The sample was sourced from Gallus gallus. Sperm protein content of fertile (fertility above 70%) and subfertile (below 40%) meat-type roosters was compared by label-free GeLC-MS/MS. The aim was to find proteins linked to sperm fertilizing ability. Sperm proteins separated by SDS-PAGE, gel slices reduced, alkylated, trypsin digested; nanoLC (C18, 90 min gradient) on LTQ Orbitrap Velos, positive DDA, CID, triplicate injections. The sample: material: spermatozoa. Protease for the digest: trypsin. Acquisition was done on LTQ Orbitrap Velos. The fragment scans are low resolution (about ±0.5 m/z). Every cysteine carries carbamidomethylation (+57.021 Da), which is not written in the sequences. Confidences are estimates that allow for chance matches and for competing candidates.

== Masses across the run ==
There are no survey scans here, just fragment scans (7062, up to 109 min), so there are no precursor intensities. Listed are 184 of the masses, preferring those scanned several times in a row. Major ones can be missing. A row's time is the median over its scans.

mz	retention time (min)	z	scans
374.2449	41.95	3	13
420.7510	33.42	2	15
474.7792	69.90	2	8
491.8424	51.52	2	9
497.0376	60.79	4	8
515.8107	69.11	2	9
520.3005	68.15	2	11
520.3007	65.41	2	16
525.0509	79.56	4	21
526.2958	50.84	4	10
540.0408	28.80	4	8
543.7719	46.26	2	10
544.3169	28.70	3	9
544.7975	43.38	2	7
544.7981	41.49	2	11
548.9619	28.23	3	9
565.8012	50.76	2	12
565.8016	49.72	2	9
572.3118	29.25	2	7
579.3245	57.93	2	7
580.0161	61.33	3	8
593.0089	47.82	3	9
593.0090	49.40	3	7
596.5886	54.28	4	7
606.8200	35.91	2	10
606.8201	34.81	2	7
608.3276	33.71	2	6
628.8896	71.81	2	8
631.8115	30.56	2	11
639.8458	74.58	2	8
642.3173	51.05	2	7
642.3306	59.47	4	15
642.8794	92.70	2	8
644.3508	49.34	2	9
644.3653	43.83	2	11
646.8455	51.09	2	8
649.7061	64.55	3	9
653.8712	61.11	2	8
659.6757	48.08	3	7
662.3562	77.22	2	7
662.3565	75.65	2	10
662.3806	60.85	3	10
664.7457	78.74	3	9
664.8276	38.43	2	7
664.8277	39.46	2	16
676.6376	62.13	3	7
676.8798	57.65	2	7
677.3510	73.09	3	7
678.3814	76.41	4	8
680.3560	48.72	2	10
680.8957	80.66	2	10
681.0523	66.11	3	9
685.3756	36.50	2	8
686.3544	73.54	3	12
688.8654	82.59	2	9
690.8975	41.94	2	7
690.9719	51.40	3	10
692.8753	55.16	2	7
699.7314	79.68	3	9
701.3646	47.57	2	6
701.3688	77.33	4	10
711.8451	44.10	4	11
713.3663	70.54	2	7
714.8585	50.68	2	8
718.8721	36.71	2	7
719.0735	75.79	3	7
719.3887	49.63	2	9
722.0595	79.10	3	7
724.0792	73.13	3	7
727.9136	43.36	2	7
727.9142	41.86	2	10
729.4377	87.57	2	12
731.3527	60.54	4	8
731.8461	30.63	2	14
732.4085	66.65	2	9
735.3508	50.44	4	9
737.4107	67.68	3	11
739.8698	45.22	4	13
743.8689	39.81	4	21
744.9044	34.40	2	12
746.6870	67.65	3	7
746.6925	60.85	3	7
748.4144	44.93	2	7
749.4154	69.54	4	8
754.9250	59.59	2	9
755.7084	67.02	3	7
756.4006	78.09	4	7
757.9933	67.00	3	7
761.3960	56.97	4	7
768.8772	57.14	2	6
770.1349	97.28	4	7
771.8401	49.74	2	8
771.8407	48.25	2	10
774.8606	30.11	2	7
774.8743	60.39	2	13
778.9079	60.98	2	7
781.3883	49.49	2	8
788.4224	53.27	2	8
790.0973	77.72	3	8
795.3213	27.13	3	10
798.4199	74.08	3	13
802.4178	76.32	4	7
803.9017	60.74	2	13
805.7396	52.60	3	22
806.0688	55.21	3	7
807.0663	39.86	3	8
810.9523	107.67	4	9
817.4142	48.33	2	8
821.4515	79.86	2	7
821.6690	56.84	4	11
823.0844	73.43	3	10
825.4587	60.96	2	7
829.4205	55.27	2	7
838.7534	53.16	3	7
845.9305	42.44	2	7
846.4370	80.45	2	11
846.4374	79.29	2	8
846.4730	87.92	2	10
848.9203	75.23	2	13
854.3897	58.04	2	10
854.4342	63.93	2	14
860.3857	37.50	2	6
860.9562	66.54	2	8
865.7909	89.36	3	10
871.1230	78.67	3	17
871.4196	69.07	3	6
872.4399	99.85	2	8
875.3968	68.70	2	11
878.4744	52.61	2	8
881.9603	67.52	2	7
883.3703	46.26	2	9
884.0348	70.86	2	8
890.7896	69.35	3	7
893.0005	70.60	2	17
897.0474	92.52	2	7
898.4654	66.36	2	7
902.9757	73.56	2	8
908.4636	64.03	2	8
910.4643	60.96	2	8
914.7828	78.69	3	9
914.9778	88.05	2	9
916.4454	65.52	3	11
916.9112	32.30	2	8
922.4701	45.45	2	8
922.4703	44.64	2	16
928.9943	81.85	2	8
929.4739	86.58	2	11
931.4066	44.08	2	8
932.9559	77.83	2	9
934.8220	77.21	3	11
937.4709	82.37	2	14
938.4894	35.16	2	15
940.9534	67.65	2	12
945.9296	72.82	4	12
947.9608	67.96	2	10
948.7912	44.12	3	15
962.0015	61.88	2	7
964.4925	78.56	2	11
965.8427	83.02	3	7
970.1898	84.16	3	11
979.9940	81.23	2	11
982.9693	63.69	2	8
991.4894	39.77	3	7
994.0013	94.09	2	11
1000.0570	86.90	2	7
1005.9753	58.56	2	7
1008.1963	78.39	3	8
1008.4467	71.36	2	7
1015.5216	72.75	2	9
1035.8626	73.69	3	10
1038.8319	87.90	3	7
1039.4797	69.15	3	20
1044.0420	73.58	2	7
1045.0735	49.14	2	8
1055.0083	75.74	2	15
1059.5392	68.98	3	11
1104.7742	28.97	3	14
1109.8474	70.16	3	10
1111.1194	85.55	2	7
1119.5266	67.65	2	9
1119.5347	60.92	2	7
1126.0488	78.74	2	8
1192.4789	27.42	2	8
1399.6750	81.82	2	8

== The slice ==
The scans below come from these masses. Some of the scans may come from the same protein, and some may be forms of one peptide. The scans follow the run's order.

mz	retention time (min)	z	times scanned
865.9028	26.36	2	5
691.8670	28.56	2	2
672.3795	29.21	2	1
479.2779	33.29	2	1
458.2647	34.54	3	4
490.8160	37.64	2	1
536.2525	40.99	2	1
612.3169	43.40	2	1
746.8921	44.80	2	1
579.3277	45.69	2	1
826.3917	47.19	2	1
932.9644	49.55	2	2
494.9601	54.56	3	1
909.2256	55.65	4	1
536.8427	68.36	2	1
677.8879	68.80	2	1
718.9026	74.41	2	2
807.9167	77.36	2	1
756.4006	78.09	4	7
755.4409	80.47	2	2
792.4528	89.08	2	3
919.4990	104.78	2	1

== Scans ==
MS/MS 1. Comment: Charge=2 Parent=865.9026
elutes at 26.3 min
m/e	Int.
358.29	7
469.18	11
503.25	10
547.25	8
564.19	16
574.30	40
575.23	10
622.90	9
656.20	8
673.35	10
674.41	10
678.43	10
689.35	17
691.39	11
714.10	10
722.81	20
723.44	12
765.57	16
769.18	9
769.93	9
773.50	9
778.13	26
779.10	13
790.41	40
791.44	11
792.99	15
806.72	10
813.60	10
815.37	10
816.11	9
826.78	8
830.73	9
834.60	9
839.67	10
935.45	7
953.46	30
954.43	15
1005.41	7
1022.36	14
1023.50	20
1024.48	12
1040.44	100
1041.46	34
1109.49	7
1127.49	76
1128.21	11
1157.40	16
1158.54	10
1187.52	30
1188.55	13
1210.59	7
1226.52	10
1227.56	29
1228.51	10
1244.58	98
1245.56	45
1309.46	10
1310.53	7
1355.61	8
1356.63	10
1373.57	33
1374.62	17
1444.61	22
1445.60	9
Best candidate: TGQAEGFSYTDANKNK
Est. probability: 99%
From: Cytochrome c (CYC, P67881)
Assigned peaks:
1040.44	y9
1244.58	y11
1245.56	y11 isotope
574.30	y5
790.41	y7
1041.46	y9 isotope
1373.57	y12
953.46	y8
1187.52	y10
1227.56	y11-17
1444.61	y13
722.81	y13(2+)
689.35	y6
1374.62	y12 isotope
1157.40	b11
792.99	b15(2+)
954.43	y8 isotope
1188.55	y10 isotope
469.18	b5-18
791.44	y7 isotope
691.39	b7
815.37	y15(2+)
1226.52	y11-18
1158.54	b11 isotope
575.23	y5 isotope
503.25	y4
1445.60	y13 isotope
622.90	y11(2+)
1355.61	y12-18
358.29	b4
935.45	y8-18
1210.59	b12-18

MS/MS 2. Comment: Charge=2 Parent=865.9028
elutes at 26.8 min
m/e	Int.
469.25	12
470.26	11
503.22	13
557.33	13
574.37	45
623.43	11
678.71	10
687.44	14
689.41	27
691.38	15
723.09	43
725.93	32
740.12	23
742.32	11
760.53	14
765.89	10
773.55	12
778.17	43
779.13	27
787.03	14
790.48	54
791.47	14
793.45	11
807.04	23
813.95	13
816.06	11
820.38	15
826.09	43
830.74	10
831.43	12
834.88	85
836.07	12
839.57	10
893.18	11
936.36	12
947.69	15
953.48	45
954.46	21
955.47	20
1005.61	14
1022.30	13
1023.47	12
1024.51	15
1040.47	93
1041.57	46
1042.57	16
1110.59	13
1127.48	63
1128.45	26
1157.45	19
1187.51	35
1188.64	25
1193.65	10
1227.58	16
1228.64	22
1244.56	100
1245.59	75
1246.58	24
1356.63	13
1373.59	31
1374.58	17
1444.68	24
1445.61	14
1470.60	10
Same precursor as scan 1 and at about the same time. The peaks in common include scan 1's y7, y8, y9, y10, y11, y12, y13 and y13(2+).
Best candidate: TGQAEGFSYTDANKNK
Est. probability: 99%
From: Cytochrome c (CYC, P67881)
Assigned peaks:
1244.56	y11
1040.47	y9
1245.59	y11 isotope
790.48	y7
1041.57	y9 isotope
953.48	y8
574.37	y5
723.09	y13(2+)
1187.51	y10
1373.59	y12
689.41	y6
1188.64	y10 isotope
1444.68	y13
1228.64	b12
954.46	y8 isotope
1157.45	b11
1374.58	y12 isotope
1227.58	y11-17
1024.51	b10-18
691.38	b7
787.03	y14(2+)
1445.61	y13 isotope
687.44	y12(2+)
791.47	y7 isotope
503.22	y4
1356.63	y12-17
557.33	y5-17
469.25	b5-18
1470.60	b14

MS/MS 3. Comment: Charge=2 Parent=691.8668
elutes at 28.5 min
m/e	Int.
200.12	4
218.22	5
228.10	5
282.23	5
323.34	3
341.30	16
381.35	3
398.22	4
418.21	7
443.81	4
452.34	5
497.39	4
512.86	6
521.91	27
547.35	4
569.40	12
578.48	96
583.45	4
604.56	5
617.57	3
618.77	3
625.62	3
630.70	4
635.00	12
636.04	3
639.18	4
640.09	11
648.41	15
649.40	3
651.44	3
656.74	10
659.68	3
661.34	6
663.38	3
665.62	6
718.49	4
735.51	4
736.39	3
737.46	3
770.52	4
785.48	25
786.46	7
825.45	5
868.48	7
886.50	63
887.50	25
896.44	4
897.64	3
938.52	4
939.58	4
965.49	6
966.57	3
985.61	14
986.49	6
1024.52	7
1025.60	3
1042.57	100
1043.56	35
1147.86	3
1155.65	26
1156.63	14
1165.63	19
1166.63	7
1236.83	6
Best candidate: NLIGVTHTEAEAK
Est. probability: 99%
From: Cytochrome c (D0VX26)
Assigned peaks:
1042.57	y10
578.48	y11(2+)
886.50	y8
1043.56	y10 isotope
521.91	y10(2+)
1155.65	y11
887.50	y8 isotope
785.48	y7
1165.63	b11
341.30	b3
648.41	y6
985.61	y9
1156.63	y11 isotope
569.40	y11-18(2+)
635.00	y12(2+)
418.21	y4
1024.52	y10-18
786.46	y7 isotope
1166.63	b11 isotope
868.48	y8-18
965.49	b9
986.49	y9 isotope
228.10	b2
218.22	y2
443.81	y8(2+)
398.22	b4
735.51	b7
718.49	b7-17
547.35	y5
497.39	b5
649.40	y6 isotope
381.35	b4-17
323.34	b3-18
966.57	b9 isotope

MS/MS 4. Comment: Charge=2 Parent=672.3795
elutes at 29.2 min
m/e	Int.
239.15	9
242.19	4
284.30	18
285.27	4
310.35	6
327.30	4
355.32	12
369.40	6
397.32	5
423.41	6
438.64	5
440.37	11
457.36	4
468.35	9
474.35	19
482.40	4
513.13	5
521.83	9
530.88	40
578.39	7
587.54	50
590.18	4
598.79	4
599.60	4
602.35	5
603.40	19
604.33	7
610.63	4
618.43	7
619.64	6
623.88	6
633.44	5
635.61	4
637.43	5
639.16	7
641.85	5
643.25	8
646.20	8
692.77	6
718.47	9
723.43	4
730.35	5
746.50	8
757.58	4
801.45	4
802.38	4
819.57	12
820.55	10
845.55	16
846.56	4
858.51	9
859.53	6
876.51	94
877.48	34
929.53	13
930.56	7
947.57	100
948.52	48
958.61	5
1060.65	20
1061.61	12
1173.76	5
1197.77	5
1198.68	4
Best candidate: GILIAGTDEQKAK
Est. probability: 99%
From: Complex I assembly factor ACAD9, mitochondrial (RCJMB04_20f2, Q5ZJ68)
Assigned peaks:
947.57	y9
876.51	y8
587.54	y11(2+)
948.52	y9 isotope
530.88	y10(2+)
877.48	y8 isotope
1060.65	y10
474.35	y4
603.40	y5
284.30	b3
929.53	y9-18
819.57	y7
1061.61	y10 isotope
440.37	a5
521.83	y10-18(2+)
858.51	y8-18
468.35	b5
718.47	y6
604.33	y5 isotope
369.40	a4
1173.76	y11
397.32	b4
1197.77	b12
1198.68	b12 isotope
723.43	b8-18
802.38	y7-17
457.36	y4-17
801.45	y7-18

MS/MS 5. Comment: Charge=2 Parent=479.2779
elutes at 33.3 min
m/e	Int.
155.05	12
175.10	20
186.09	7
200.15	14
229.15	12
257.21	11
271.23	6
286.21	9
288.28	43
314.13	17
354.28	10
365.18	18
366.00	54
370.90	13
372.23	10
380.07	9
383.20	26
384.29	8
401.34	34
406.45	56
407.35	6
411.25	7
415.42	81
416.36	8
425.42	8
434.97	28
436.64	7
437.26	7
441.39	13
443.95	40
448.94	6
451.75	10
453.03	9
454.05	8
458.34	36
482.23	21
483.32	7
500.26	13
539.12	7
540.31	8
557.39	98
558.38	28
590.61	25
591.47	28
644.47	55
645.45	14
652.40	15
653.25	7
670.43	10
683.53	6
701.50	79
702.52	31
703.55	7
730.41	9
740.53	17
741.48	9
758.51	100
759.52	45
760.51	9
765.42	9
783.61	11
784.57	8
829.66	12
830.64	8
Best candidate: AGAGGSVGLIR
Est. probability: 99%
From: Enoyl-CoA hydratase, mitochondrial (ECHS1, A0A8V0ZRA3)
Assigned peaks:
758.51	y8
557.39	y5
415.42	y9(2+)
701.50	y7
644.47	y6
759.52	y8 isotope
288.28	y2
443.95	y10(2+)
458.34	y4
401.34	y3
702.52	y7 isotope
558.38	y5 isotope
383.20	b6-18
482.23	b7-18
175.10	y1
314.13	b5
740.53	y8-18
652.40	b9-18
645.45	y6 isotope
200.15	b3
500.26	b7
229.15	a4
829.66	y9
257.21	b4
783.61	b10
670.43	b9
286.21	a5
765.42	b10-18
380.07	y8(2+)
653.25	b9-18 isotope
683.53	y7-18
271.23	y2-17

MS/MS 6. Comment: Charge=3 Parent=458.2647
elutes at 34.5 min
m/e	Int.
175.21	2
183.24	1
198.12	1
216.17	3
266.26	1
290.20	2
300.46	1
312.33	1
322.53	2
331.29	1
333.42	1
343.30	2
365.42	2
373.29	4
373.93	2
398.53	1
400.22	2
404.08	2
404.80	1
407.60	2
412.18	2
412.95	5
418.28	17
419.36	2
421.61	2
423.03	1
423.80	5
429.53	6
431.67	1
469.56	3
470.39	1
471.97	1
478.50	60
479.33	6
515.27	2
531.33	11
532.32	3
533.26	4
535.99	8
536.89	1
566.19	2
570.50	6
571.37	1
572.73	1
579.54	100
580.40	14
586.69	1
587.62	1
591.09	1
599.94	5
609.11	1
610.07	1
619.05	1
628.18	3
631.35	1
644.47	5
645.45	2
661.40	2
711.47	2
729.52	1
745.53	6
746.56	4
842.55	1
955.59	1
Best candidate: SKSDPITLLKDR
Est. probability: 99%
From: Pyruvate dehydrogenase E1 component subunit alpha (PDHA2, A0A1D5PEH3)
Assigned peaks:
579.54	y10(2+)
478.50	y8(2+) or b9(2+)
418.28	y3 or b4
531.33	y4
535.99	y9(2+)
745.53	y6
570.50	y10-18(2+)
644.47	y5
599.94	b11(2+)
412.95	b8-18(2+)
373.29	y6(2+)
532.32	y4 isotope
216.17	b2
290.20	y2
365.42	b7(2+)
175.21	y1
515.27	b5
645.45	y5 isotope

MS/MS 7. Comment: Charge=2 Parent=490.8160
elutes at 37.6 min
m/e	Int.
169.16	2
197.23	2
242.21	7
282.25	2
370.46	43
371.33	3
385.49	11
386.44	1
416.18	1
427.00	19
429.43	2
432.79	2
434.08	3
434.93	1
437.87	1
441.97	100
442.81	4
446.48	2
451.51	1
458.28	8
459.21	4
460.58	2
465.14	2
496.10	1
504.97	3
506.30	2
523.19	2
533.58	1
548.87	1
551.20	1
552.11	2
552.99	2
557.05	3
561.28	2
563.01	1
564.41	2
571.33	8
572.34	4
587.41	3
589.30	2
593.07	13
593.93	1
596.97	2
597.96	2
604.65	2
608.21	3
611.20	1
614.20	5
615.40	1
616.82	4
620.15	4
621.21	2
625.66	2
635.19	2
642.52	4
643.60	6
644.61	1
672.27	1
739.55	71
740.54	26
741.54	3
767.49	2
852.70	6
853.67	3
Best candidate: KLPALSVPR
Est. probability: 99%
From: Enkurin, TRPC channel interacting protein (ENKUR, A0A8V0XEW6)
Assigned peaks:
739.55	y7
370.46	y7(2+)
740.54	y7 isotope
427.00	y8(2+)
571.33	y5
458.28	y4
242.21	b2
852.70	y8
642.52	y6
853.67	y8 isotope

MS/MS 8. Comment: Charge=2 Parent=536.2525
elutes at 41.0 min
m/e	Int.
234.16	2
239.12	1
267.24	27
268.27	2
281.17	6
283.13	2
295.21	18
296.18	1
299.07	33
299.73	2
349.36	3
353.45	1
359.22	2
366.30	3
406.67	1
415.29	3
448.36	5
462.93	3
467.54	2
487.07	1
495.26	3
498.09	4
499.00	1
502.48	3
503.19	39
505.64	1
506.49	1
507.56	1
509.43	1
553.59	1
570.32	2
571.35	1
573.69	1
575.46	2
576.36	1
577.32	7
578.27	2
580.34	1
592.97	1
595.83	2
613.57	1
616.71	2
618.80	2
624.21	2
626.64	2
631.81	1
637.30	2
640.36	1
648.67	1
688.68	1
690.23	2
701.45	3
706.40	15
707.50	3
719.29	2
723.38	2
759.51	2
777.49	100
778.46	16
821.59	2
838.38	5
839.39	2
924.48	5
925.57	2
Best candidate: FFAEEVDSK
Est. probability: 99%
From: Complex I assembly factor ACAD9, mitochondrial (RCJMB04_20f2, Q5ZJ68)
Assigned peaks:
777.49	y7
267.24	a2
295.21	b2
778.46	y7 isotope
706.40	y6
577.32	y5
924.48	y8
448.36	y4
838.38	b7
495.26	b4
462.93	y8(2+)
366.30	b3
707.50	y6 isotope
349.36	y3
234.16	y2
723.38	b6
839.39	b7 isotope
925.57	y8 isotope
578.27	y5 isotope

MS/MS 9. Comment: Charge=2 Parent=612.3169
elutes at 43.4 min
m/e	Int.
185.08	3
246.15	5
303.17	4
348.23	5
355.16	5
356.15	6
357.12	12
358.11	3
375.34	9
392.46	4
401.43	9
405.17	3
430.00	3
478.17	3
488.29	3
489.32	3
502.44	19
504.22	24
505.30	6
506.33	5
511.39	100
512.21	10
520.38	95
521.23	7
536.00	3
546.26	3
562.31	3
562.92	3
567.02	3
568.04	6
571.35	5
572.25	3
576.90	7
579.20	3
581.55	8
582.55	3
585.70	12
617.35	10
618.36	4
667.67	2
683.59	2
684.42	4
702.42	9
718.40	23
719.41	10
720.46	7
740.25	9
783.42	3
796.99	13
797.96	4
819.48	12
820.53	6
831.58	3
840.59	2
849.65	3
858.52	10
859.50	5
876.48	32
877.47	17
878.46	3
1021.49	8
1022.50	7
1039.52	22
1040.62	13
Best candidate: ALYGTTLEEAR
Est. probability: 99%
From: Membrane metalloendopeptidase like 1 (MMEL1, A0A8V0Z4I5)
Assigned peaks:
511.39	y9-18(2+)
520.38	y9(2+)
876.48	y8
504.22	y4
718.40	y6
1039.52	y9
877.47	y8 isotope
1040.62	y9 isotope
819.48	y7
357.12	y3-18
858.52	y8-18
719.41	y6 isotope
617.35	y5
375.34	y3
702.42	b7-18
401.43	y7-18(2+)
1021.49	y9-18
576.90	y10(2+)
720.46	b7
820.53	y7 isotope
505.30	y4 isotope
246.15	y2
348.23	b3
506.33	b5
618.36	y5 isotope
488.29	b5-18
185.08	b2
405.17	b4

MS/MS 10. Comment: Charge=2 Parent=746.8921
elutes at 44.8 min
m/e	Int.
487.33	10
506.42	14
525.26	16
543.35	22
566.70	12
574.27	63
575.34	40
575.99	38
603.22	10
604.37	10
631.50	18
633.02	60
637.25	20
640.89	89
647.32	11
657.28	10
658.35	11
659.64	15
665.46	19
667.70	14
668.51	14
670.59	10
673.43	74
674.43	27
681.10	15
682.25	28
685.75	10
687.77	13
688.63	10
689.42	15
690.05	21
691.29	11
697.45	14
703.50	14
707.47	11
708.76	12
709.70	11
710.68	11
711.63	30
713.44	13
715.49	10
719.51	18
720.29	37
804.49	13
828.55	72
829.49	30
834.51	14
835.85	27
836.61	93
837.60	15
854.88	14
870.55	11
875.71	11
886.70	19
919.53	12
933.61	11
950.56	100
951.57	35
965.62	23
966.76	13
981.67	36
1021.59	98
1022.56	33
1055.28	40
Best candidate: DIDKANYVSQALR
Est. probability: 99%
From: aldehyde dehydrogenase (NAD(+)) (ALDH2, A0A8V1ABW8)
Assigned peaks:
950.56	y8
1021.59	y9
836.61	y7
673.43	y6
574.27	y5
633.02	y11(2+)
951.57	y8 isotope
1022.56	y9 isotope
674.43	y6 isotope
543.35	b5
525.26	b5-18
837.60	y7 isotope
689.42	y12(2+)
919.53	b8
487.33	y4
657.28	b6

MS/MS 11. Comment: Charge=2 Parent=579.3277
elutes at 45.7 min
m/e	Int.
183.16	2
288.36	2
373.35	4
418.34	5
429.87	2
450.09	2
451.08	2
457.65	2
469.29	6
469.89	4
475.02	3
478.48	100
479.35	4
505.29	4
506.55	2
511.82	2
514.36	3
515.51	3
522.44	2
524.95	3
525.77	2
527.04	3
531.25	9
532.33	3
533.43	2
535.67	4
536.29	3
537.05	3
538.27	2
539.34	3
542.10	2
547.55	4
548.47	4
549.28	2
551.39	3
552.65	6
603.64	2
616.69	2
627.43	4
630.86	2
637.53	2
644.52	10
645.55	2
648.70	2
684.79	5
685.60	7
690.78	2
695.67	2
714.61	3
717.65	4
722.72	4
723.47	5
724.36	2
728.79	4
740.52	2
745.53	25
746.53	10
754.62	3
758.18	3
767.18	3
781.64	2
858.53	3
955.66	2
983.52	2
Against scan 6, this peptide measures about 215.13 Da lighter. Shared peaks include scan 6's y4, y5 and y6.
Best candidate: SDPITLLKDR
Est. probability: 99%
From: Pyruvate dehydrogenase E1 component subunit alpha (PDHA2, A0A1D5PEH3)
Assigned peaks:
478.48	y8(2+)
745.53	y6
746.53	y6 isotope
644.52	y5
531.25	y4
418.34	y3
532.33	y4 isotope
858.53	y7
645.55	y5 isotope
740.52	b7

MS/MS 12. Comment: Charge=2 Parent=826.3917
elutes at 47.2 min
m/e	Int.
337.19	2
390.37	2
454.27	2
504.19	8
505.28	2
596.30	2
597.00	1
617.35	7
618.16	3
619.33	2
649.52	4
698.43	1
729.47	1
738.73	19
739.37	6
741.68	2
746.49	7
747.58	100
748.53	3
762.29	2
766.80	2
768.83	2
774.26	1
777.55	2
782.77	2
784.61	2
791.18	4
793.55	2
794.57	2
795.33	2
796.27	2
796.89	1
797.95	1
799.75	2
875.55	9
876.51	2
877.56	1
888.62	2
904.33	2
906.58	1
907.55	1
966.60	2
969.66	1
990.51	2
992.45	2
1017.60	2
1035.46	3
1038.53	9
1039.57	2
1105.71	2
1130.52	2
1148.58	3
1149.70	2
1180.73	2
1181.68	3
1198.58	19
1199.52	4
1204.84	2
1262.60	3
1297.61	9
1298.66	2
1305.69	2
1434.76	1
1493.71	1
Best candidate: SAPVVCYEELNSQR
Est. probability: 99%
From: ADAM metallopeptidase domain 32 (ADAM32, A0A8V0YW20)
Assigned peaks:
747.58	y12(2+)
738.73	y12-18(2+)
1198.58	y9
1297.61	y10
1038.53	y8
875.55	y7
504.19	y4
746.49	y6
617.35	y5
1199.52	y9 isotope
649.52	y10(2+)
1262.60	b11
1148.58	b10
618.16	y5 isotope
1035.46	b9
777.55	b7
1017.60	b9-18
1130.52	b10-18
1298.66	y10 isotope
1039.57	y8 isotope
1149.70	b10 isotope
505.28	y4 isotope
876.51	y7 isotope

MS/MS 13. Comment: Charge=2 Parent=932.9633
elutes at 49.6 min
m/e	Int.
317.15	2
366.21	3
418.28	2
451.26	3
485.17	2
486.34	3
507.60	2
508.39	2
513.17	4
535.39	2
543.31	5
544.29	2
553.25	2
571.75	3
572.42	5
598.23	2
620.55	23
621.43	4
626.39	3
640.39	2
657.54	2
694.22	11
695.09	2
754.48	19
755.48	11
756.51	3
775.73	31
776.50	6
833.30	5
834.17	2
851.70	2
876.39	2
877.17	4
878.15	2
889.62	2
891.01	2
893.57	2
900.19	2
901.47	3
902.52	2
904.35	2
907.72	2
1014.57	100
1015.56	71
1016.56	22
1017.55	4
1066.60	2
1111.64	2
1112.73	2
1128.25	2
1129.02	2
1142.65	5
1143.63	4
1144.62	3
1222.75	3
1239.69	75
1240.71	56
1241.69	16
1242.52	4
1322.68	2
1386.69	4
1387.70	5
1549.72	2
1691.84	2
Best candidate: ISDYFPKPYPNPEAAR
Est. probability: 99%
From: Cytochrome c (D0VX26)
Assigned peaks:
1014.57	y9
1239.69	y11
1015.56	y9 isotope
1240.71	y11 isotope
775.73	y13(2+)
620.55	y11(2+)
754.48	y7
755.48	y7 isotope
694.22	y12(2+)
1142.65	y10
543.31	y5
1143.63	y10 isotope
1386.69	y12
571.75	y10(2+)
451.26	a4
626.39	b5
1222.75	y11-17
1111.64	b9
876.39	y15(2+)
1549.72	y13
1322.68	b11
1112.73	b9 isotope
544.29	y5 isotope
640.39	y6-17

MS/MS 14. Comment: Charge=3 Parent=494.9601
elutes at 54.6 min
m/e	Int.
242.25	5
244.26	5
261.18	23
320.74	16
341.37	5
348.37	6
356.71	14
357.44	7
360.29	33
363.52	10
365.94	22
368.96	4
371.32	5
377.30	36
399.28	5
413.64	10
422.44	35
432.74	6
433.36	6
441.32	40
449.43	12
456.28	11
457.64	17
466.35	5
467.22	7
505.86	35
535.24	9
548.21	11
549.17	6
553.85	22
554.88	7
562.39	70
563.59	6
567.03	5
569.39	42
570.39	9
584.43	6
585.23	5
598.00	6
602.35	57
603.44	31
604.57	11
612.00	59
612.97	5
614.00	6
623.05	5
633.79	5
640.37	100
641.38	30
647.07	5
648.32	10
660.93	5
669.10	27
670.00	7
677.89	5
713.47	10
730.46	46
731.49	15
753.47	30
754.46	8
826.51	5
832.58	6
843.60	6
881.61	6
Best candidate: KGNVGLALQELVNK
Est. probability: 99%
From: Complex I assembly factor ACAD9, mitochondrial (RCJMB04_20f2, Q5ZJ68)
Assigned peaks:
640.37	b7
562.39	b11(2+)
612.00	b12(2+)
602.35	y5
730.46	y6
569.39	b6
441.32	b9(2+)
377.30	b8(2+)
422.44	y7(2+)
505.86	b10(2+)
360.29	y3
641.38	b7 isotope
753.47	b8
669.10	b13(2+) or y13-18(2+)
261.18	y2
365.94	y6(2+)
457.64	y8(2+)
320.74	b7(2+)
731.49	y6 isotope
456.28	b5
713.47	y6-17
570.39	b6 isotope
754.46	b8 isotope
843.60	y7
881.61	b9
677.89	y13(2+)
399.28	b4
826.51	y7-17

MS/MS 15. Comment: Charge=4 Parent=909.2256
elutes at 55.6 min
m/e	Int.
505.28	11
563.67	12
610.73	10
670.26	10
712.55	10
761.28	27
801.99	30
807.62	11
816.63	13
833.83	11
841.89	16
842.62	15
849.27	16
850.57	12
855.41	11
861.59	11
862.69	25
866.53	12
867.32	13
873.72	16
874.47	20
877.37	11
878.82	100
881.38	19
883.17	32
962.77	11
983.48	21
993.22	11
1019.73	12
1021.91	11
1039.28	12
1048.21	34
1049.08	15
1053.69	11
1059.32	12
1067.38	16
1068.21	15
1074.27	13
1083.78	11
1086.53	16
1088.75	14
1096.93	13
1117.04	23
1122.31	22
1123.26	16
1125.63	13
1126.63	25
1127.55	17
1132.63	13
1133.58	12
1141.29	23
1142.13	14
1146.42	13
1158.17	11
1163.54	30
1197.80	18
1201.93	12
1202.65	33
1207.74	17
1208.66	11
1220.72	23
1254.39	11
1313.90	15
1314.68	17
Best candidate: LGVTSNDVKNVIIWGNHSSTQYPDVNHAKVNVK
Est. probability: 99%
From: Malate dehydrogenase, cytoplasmic (MDH1, Q5ZME2)
Assigned peaks:
1048.21	y19(2+)
1202.65	y11-18
1141.29	y20(2+)
1220.72	y11
1197.80	y21(2+)
1207.74	b22(2+)
1313.90	b24(2+)
1019.73	y18(2+)
962.77	y17(2+)
1254.39	y22(2+)
670.26	b7-17

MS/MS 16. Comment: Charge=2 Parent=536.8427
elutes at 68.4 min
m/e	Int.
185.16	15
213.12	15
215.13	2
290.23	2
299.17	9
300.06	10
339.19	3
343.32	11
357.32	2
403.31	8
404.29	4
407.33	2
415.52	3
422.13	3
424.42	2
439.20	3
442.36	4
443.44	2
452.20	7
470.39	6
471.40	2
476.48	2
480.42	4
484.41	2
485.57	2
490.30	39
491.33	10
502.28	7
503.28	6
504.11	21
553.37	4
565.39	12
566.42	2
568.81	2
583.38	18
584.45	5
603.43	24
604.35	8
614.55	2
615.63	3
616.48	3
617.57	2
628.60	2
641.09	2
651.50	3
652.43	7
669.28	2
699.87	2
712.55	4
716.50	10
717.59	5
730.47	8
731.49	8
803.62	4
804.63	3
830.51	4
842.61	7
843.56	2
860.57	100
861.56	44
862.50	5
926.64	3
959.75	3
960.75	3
Best candidate: IVGSILFPVK
Est. probability: 99%
From: Zona pellucida-binding protein 1 (ZPBP1, Q6Q2W4)
Assigned peaks:
860.57	y8
861.56	y8 isotope
490.30	y4
603.43	y5
583.38	b6
213.12	b2
185.16	a2
565.39	b6-18
343.32	y3
491.33	y4 isotope
716.50	y6
604.35	y5 isotope
730.47	b7
842.61	y8-18
470.39	b5
584.45	b6 isotope
717.59	y6 isotope
480.42	y9(2+)
712.55	b7-18
442.36	a5
803.62	y7
959.75	y9
339.19	b4-18
926.64	b9
471.40	b5 isotope
566.42	b6-18 isotope

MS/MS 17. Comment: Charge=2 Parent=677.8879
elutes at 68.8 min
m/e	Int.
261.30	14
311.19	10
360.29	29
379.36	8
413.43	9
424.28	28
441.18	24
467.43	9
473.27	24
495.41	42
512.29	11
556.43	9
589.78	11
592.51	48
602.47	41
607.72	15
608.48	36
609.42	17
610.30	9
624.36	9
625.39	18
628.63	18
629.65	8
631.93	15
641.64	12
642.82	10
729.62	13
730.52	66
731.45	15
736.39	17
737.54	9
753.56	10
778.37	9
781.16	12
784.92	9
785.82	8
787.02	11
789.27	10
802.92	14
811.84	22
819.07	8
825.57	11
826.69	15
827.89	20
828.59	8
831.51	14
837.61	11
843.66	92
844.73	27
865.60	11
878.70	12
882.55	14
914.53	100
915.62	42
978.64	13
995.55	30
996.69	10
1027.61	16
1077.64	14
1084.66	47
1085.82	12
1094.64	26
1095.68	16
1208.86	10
Relative to scan 14, the neutral mass is about 128.10 Da lighter. The peaks in common include that scan's y2, y3, y5, y6 and y7. Moved by the same mass: scan 14's b6 to 441.18 (b5 here), b7 to 512.29 (b6 here), b8 to 625.39 (b7 here), b9 to 753.56 (b8 here).
Best candidate: GNVGLALQELVNK
Est. probability: 99%
From: Complex I assembly factor ACAD9, mitochondrial (RCJMB04_20f2, Q5ZJ68)
Assigned peaks:
914.53	y8
843.66	y7
730.52	y6
592.51	y11(2+)
1084.66	y10
915.62	y8 isotope
602.47	y5
995.55	b10
360.29	y3
424.28	b5-17
844.73	y7 isotope
1094.64	b11
473.27	y4
441.18	b5
625.39	b7
736.39	b8-17
1027.61	y9
1095.68	b11 isotope
731.45	y6 isotope
1077.64	b11-17
261.30	y2
882.55	b9
978.64	b10-17
1085.82	y10 isotope
512.29	b6
311.19	b4-17
996.69	b10 isotope
753.56	b8
737.54	b8-17 isotope

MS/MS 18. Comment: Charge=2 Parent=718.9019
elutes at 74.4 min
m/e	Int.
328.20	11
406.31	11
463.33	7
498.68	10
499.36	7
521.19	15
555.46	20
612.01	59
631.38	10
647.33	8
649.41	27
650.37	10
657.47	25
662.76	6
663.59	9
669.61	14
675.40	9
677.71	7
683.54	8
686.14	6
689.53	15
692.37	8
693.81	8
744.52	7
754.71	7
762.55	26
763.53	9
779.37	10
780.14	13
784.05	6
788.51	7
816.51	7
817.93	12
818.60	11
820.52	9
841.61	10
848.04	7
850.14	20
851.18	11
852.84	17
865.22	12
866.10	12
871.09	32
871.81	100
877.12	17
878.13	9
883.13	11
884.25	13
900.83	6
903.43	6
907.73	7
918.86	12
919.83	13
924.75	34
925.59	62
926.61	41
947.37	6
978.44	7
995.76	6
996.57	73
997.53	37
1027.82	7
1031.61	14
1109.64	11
Best candidate: VDLIAYLKDATSK
Est. probability: 99%
From: Cytochrome c (CYC, P67881)
Assigned peaks:
996.57	y9
925.59	y8
612.01	y11(2+)
926.61	y8 isotope
997.53	y9 isotope
649.41	y6
762.55	y7
657.47	b6-18
555.46	y10(2+)
521.19	y5
669.61	y12(2+)
1031.61	b9
328.20	b3
406.31	y4
1109.64	y10
631.38	y6-18
650.37	y6 isotope
763.53	y7 isotope
675.40	b6
647.33	a6
463.33	y8(2+)
744.52	y7-18
788.51	b7

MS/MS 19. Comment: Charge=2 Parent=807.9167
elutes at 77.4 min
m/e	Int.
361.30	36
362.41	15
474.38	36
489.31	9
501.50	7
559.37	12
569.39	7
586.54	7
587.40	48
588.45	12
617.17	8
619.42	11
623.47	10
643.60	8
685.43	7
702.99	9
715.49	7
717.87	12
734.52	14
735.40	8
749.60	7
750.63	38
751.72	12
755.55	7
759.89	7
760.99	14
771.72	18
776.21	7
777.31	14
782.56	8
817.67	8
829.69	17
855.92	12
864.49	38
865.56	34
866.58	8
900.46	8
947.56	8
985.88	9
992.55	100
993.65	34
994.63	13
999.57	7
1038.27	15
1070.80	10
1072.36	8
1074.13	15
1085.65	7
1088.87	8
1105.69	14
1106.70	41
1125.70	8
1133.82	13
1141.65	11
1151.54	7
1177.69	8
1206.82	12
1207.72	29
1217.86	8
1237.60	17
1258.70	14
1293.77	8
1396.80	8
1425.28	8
Best candidate: YSASTIQNYLIWR
Est. probability: 99%
From: Membrane metalloendopeptidase like 1 (MMEL1, A0A8V0Z4I5)
Assigned peaks:
992.55	y7
587.40	y4
864.49	y6
750.63	y5
474.38	y3
361.30	y2
993.65	y7 isotope
1237.60	b11-17
1105.69	y8
1206.82	y9
588.45	y4 isotope
751.72	y5 isotope
1141.65	b10
623.47	b6
1293.77	y10
569.39	y4-18

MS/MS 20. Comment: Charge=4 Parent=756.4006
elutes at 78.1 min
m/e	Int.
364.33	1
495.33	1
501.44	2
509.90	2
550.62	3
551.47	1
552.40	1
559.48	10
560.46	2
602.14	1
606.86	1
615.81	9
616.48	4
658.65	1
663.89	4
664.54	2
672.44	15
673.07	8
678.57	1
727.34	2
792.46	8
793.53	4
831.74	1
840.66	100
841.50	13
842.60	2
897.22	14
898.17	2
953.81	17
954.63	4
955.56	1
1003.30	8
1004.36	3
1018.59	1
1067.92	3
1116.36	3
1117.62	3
Best candidate: HIADLAGNPEVILPVPAFNVINGGSHAGNK selected as M+1
Est. probability: 90%
From: Alpha-enolase (ENO1, P51913)
Assigned peaks:
672.44	b13(2+)
559.48	b11(2+)
615.81	b12(2+)
792.46	b8
793.53	b8 isotope
1117.62	b11
509.90	b10(2+)

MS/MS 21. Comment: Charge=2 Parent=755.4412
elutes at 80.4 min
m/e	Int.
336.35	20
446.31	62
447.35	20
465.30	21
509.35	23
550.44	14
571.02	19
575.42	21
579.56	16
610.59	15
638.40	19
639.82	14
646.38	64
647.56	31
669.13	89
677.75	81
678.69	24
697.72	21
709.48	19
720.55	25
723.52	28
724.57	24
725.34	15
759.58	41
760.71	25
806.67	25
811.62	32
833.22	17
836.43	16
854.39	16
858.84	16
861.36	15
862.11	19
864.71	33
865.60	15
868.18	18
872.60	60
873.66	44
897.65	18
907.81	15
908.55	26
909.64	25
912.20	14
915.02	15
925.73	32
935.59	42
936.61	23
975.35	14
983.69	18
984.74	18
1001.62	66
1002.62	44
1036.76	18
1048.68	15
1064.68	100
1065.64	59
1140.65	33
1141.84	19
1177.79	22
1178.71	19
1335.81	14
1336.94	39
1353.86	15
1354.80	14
Best candidate: GVPVREILAELTGR
Est. probability: 99%
From: Pyruvate dehydrogenase E1 component subunit alpha (PDHA2, A0A1D5PEH3)
Assigned peaks:
1064.68	b10
677.75	y12(2+)
1001.62	y9
646.38	y6
446.31	y4
872.60	y8
1065.64	b10 isotope
1002.62	y9 isotope
935.59	b9
759.58	y7
864.71	b8
647.56	y6 isotope
723.52	a7
760.71	y7 isotope
509.35	b5
936.61	b9 isotope
1177.79	b11
575.42	y5
447.35	y4 isotope
1178.71	b11 isotope
638.40	b6
579.56	y10(2+)
1353.86	y12
865.60	b8 isotope
1354.80	y12 isotope
1335.81	b13

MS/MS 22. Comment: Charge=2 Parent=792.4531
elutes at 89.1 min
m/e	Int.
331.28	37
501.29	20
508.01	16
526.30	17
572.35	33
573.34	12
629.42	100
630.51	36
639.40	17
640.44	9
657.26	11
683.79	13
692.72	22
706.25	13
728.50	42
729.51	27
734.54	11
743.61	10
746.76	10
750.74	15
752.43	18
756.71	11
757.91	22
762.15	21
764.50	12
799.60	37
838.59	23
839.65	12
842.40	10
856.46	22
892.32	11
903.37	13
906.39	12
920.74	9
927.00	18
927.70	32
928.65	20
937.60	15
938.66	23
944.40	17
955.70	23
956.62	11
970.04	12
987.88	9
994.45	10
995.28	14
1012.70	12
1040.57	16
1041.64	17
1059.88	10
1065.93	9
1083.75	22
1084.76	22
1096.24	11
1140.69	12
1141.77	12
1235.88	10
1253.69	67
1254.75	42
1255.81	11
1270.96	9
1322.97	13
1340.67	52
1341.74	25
Best candidate: SILTELQAVGAGLSPK
Est. probability: 99%
From: Xaa-Pro aminopeptidase 1 (XPNPEP1, A0A8V0ZD89)
Assigned peaks:
629.42	y7
1253.69	b13
1340.67	b14
728.50	y8
1254.75	b13 isotope
799.60	y9
331.28	y3
630.51	y7 isotope
572.35	y6
927.70	y10
1341.74	b14 isotope
838.59	b8-18
955.70	b9
938.66	b9-17
1083.75	b11
692.72	y14(2+)
856.46	b8
501.29	y5
928.65	y10 isotope
526.30	b5-18
639.40	b6-18
1040.57	y11
937.60	b9-18
1140.69	b12
839.65	b8-18 isotope
573.34	y6 isotope
1012.70	b10
956.62	b9 isotope
657.26	b6
1235.88	b13-18
640.44	b6-18 isotope

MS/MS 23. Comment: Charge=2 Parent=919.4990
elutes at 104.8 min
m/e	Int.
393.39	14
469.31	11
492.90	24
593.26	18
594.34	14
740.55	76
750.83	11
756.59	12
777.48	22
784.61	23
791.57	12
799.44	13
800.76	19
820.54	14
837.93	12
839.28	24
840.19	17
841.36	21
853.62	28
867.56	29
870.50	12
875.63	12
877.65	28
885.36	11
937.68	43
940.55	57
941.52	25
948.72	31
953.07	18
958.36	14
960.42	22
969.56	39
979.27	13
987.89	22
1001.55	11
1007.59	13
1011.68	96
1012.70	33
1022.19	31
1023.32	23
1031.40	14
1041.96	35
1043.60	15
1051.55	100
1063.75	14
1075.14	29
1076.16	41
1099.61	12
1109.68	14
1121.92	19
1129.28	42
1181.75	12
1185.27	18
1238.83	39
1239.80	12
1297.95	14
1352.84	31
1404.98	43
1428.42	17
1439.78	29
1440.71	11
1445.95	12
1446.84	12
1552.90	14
Best candidate: VWISNGGLASIFTVFAR
Est. probability: 99%
From: Complex I assembly factor ACAD9, mitochondrial (RCJMB04_20f2, Q5ZJ68)
Assigned peaks:
1011.68	y9
740.55	y6
940.55	y8
1238.83	y12
1012.70	y9 isotope
1352.84	y13
1439.78	y14
853.62	y7
941.52	y8 isotope
393.39	y3
1552.90	y15
1445.95	b14
1446.84	b14 isotope
1181.75	y11
1239.80	y12 isotope
1440.71	y14 isotope

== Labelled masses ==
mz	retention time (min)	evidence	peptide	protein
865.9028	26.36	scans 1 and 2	TGQAEGFSYTDANKNK	CYC
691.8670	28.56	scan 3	NLIGVTHTEAEAK	Cytochrome c (D0VX26)
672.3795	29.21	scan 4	GILIAGTDEQKAK	Complex I assembly factor ACAD9, mitochondrial (Q5ZJ68)
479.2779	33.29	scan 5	AGAGGSVGLIR	ECHS1
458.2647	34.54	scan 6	SKSDPITLLKDR	PDHA2
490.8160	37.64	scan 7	KLPALSVPR	ENKUR
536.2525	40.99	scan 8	FFAEEVDSK	Complex I assembly factor ACAD9, mitochondrial (Q5ZJ68)
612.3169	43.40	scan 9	ALYGTTLEEAR	MMEL1
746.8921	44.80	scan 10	DIDKANYVSQALR	ALDH2
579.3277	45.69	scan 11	SDPITLLKDR	PDHA2
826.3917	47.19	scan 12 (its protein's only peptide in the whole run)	SAPVVCYEELNSQR	ADAM32 (rests on one peptide)
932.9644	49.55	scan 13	ISDYFPKPYPNPEAAR	Cytochrome c (D0VX26)
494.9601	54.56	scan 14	KGNVGLALQELVNK	Complex I assembly factor ACAD9, mitochondrial (Q5ZJ68)
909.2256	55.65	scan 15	LGVTSNDVKNVIIWGNHSSTQYPDVNHAKVNVK	MDH1
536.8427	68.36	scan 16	IVGSILFPVK	ZPBP1
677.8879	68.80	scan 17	GNVGLALQELVNK	Complex I assembly factor ACAD9, mitochondrial (Q5ZJ68)
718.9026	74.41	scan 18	VDLIAYLKDATSK	CYC
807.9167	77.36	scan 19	YSASTIQNYLIWR	MMEL1
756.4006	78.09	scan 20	HIADLAGNPEVILPVPAFNVINGGSHAGNK selected as M+1	ENO1
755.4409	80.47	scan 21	GVPVREILAELTGR	PDHA2
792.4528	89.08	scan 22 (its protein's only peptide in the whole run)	SILTELQAVGAGLSPK	XPNPEP1 (rests on one peptide)
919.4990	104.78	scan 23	VWISNGGLASIFTVFAR	Complex I assembly factor ACAD9, mitochondrial (Q5ZJ68)

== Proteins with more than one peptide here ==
- Scans 1, 2 and 18: 2 peptides of Cytochrome c (CYC, P67881). These scans cover residues 41-56 and 93-105 of its 105 residues.
- Scans 3 and 13: 2 peptides of Cytochrome c (D0VX26). These scans cover residues 50-62 and 87-102 of its 241 residues.
- Scans 4, 8, 14, 17 and 23: 5 peptides of Complex I assembly factor ACAD9, mitochondrial (RCJMB04_20f2, Q5ZJ68). These scans cover residues 69-77, 144-156, 204-220 and 449-462 of its 614 residues.
- Scans 6, 11 and 21: 3 peptides of Pyruvate dehydrogenase E1 component subunit alpha (PDHA2, A0A1D5PEH3). These scans cover residues 140-153 and 324-335 of its 404 residues.
- Scans 9 and 19: 2 peptides of Membrane metalloendopeptidase like 1 (MMEL1, A0A8V0Z4I5). These scans cover residues 369-381 and 404-414 of its 758 residues.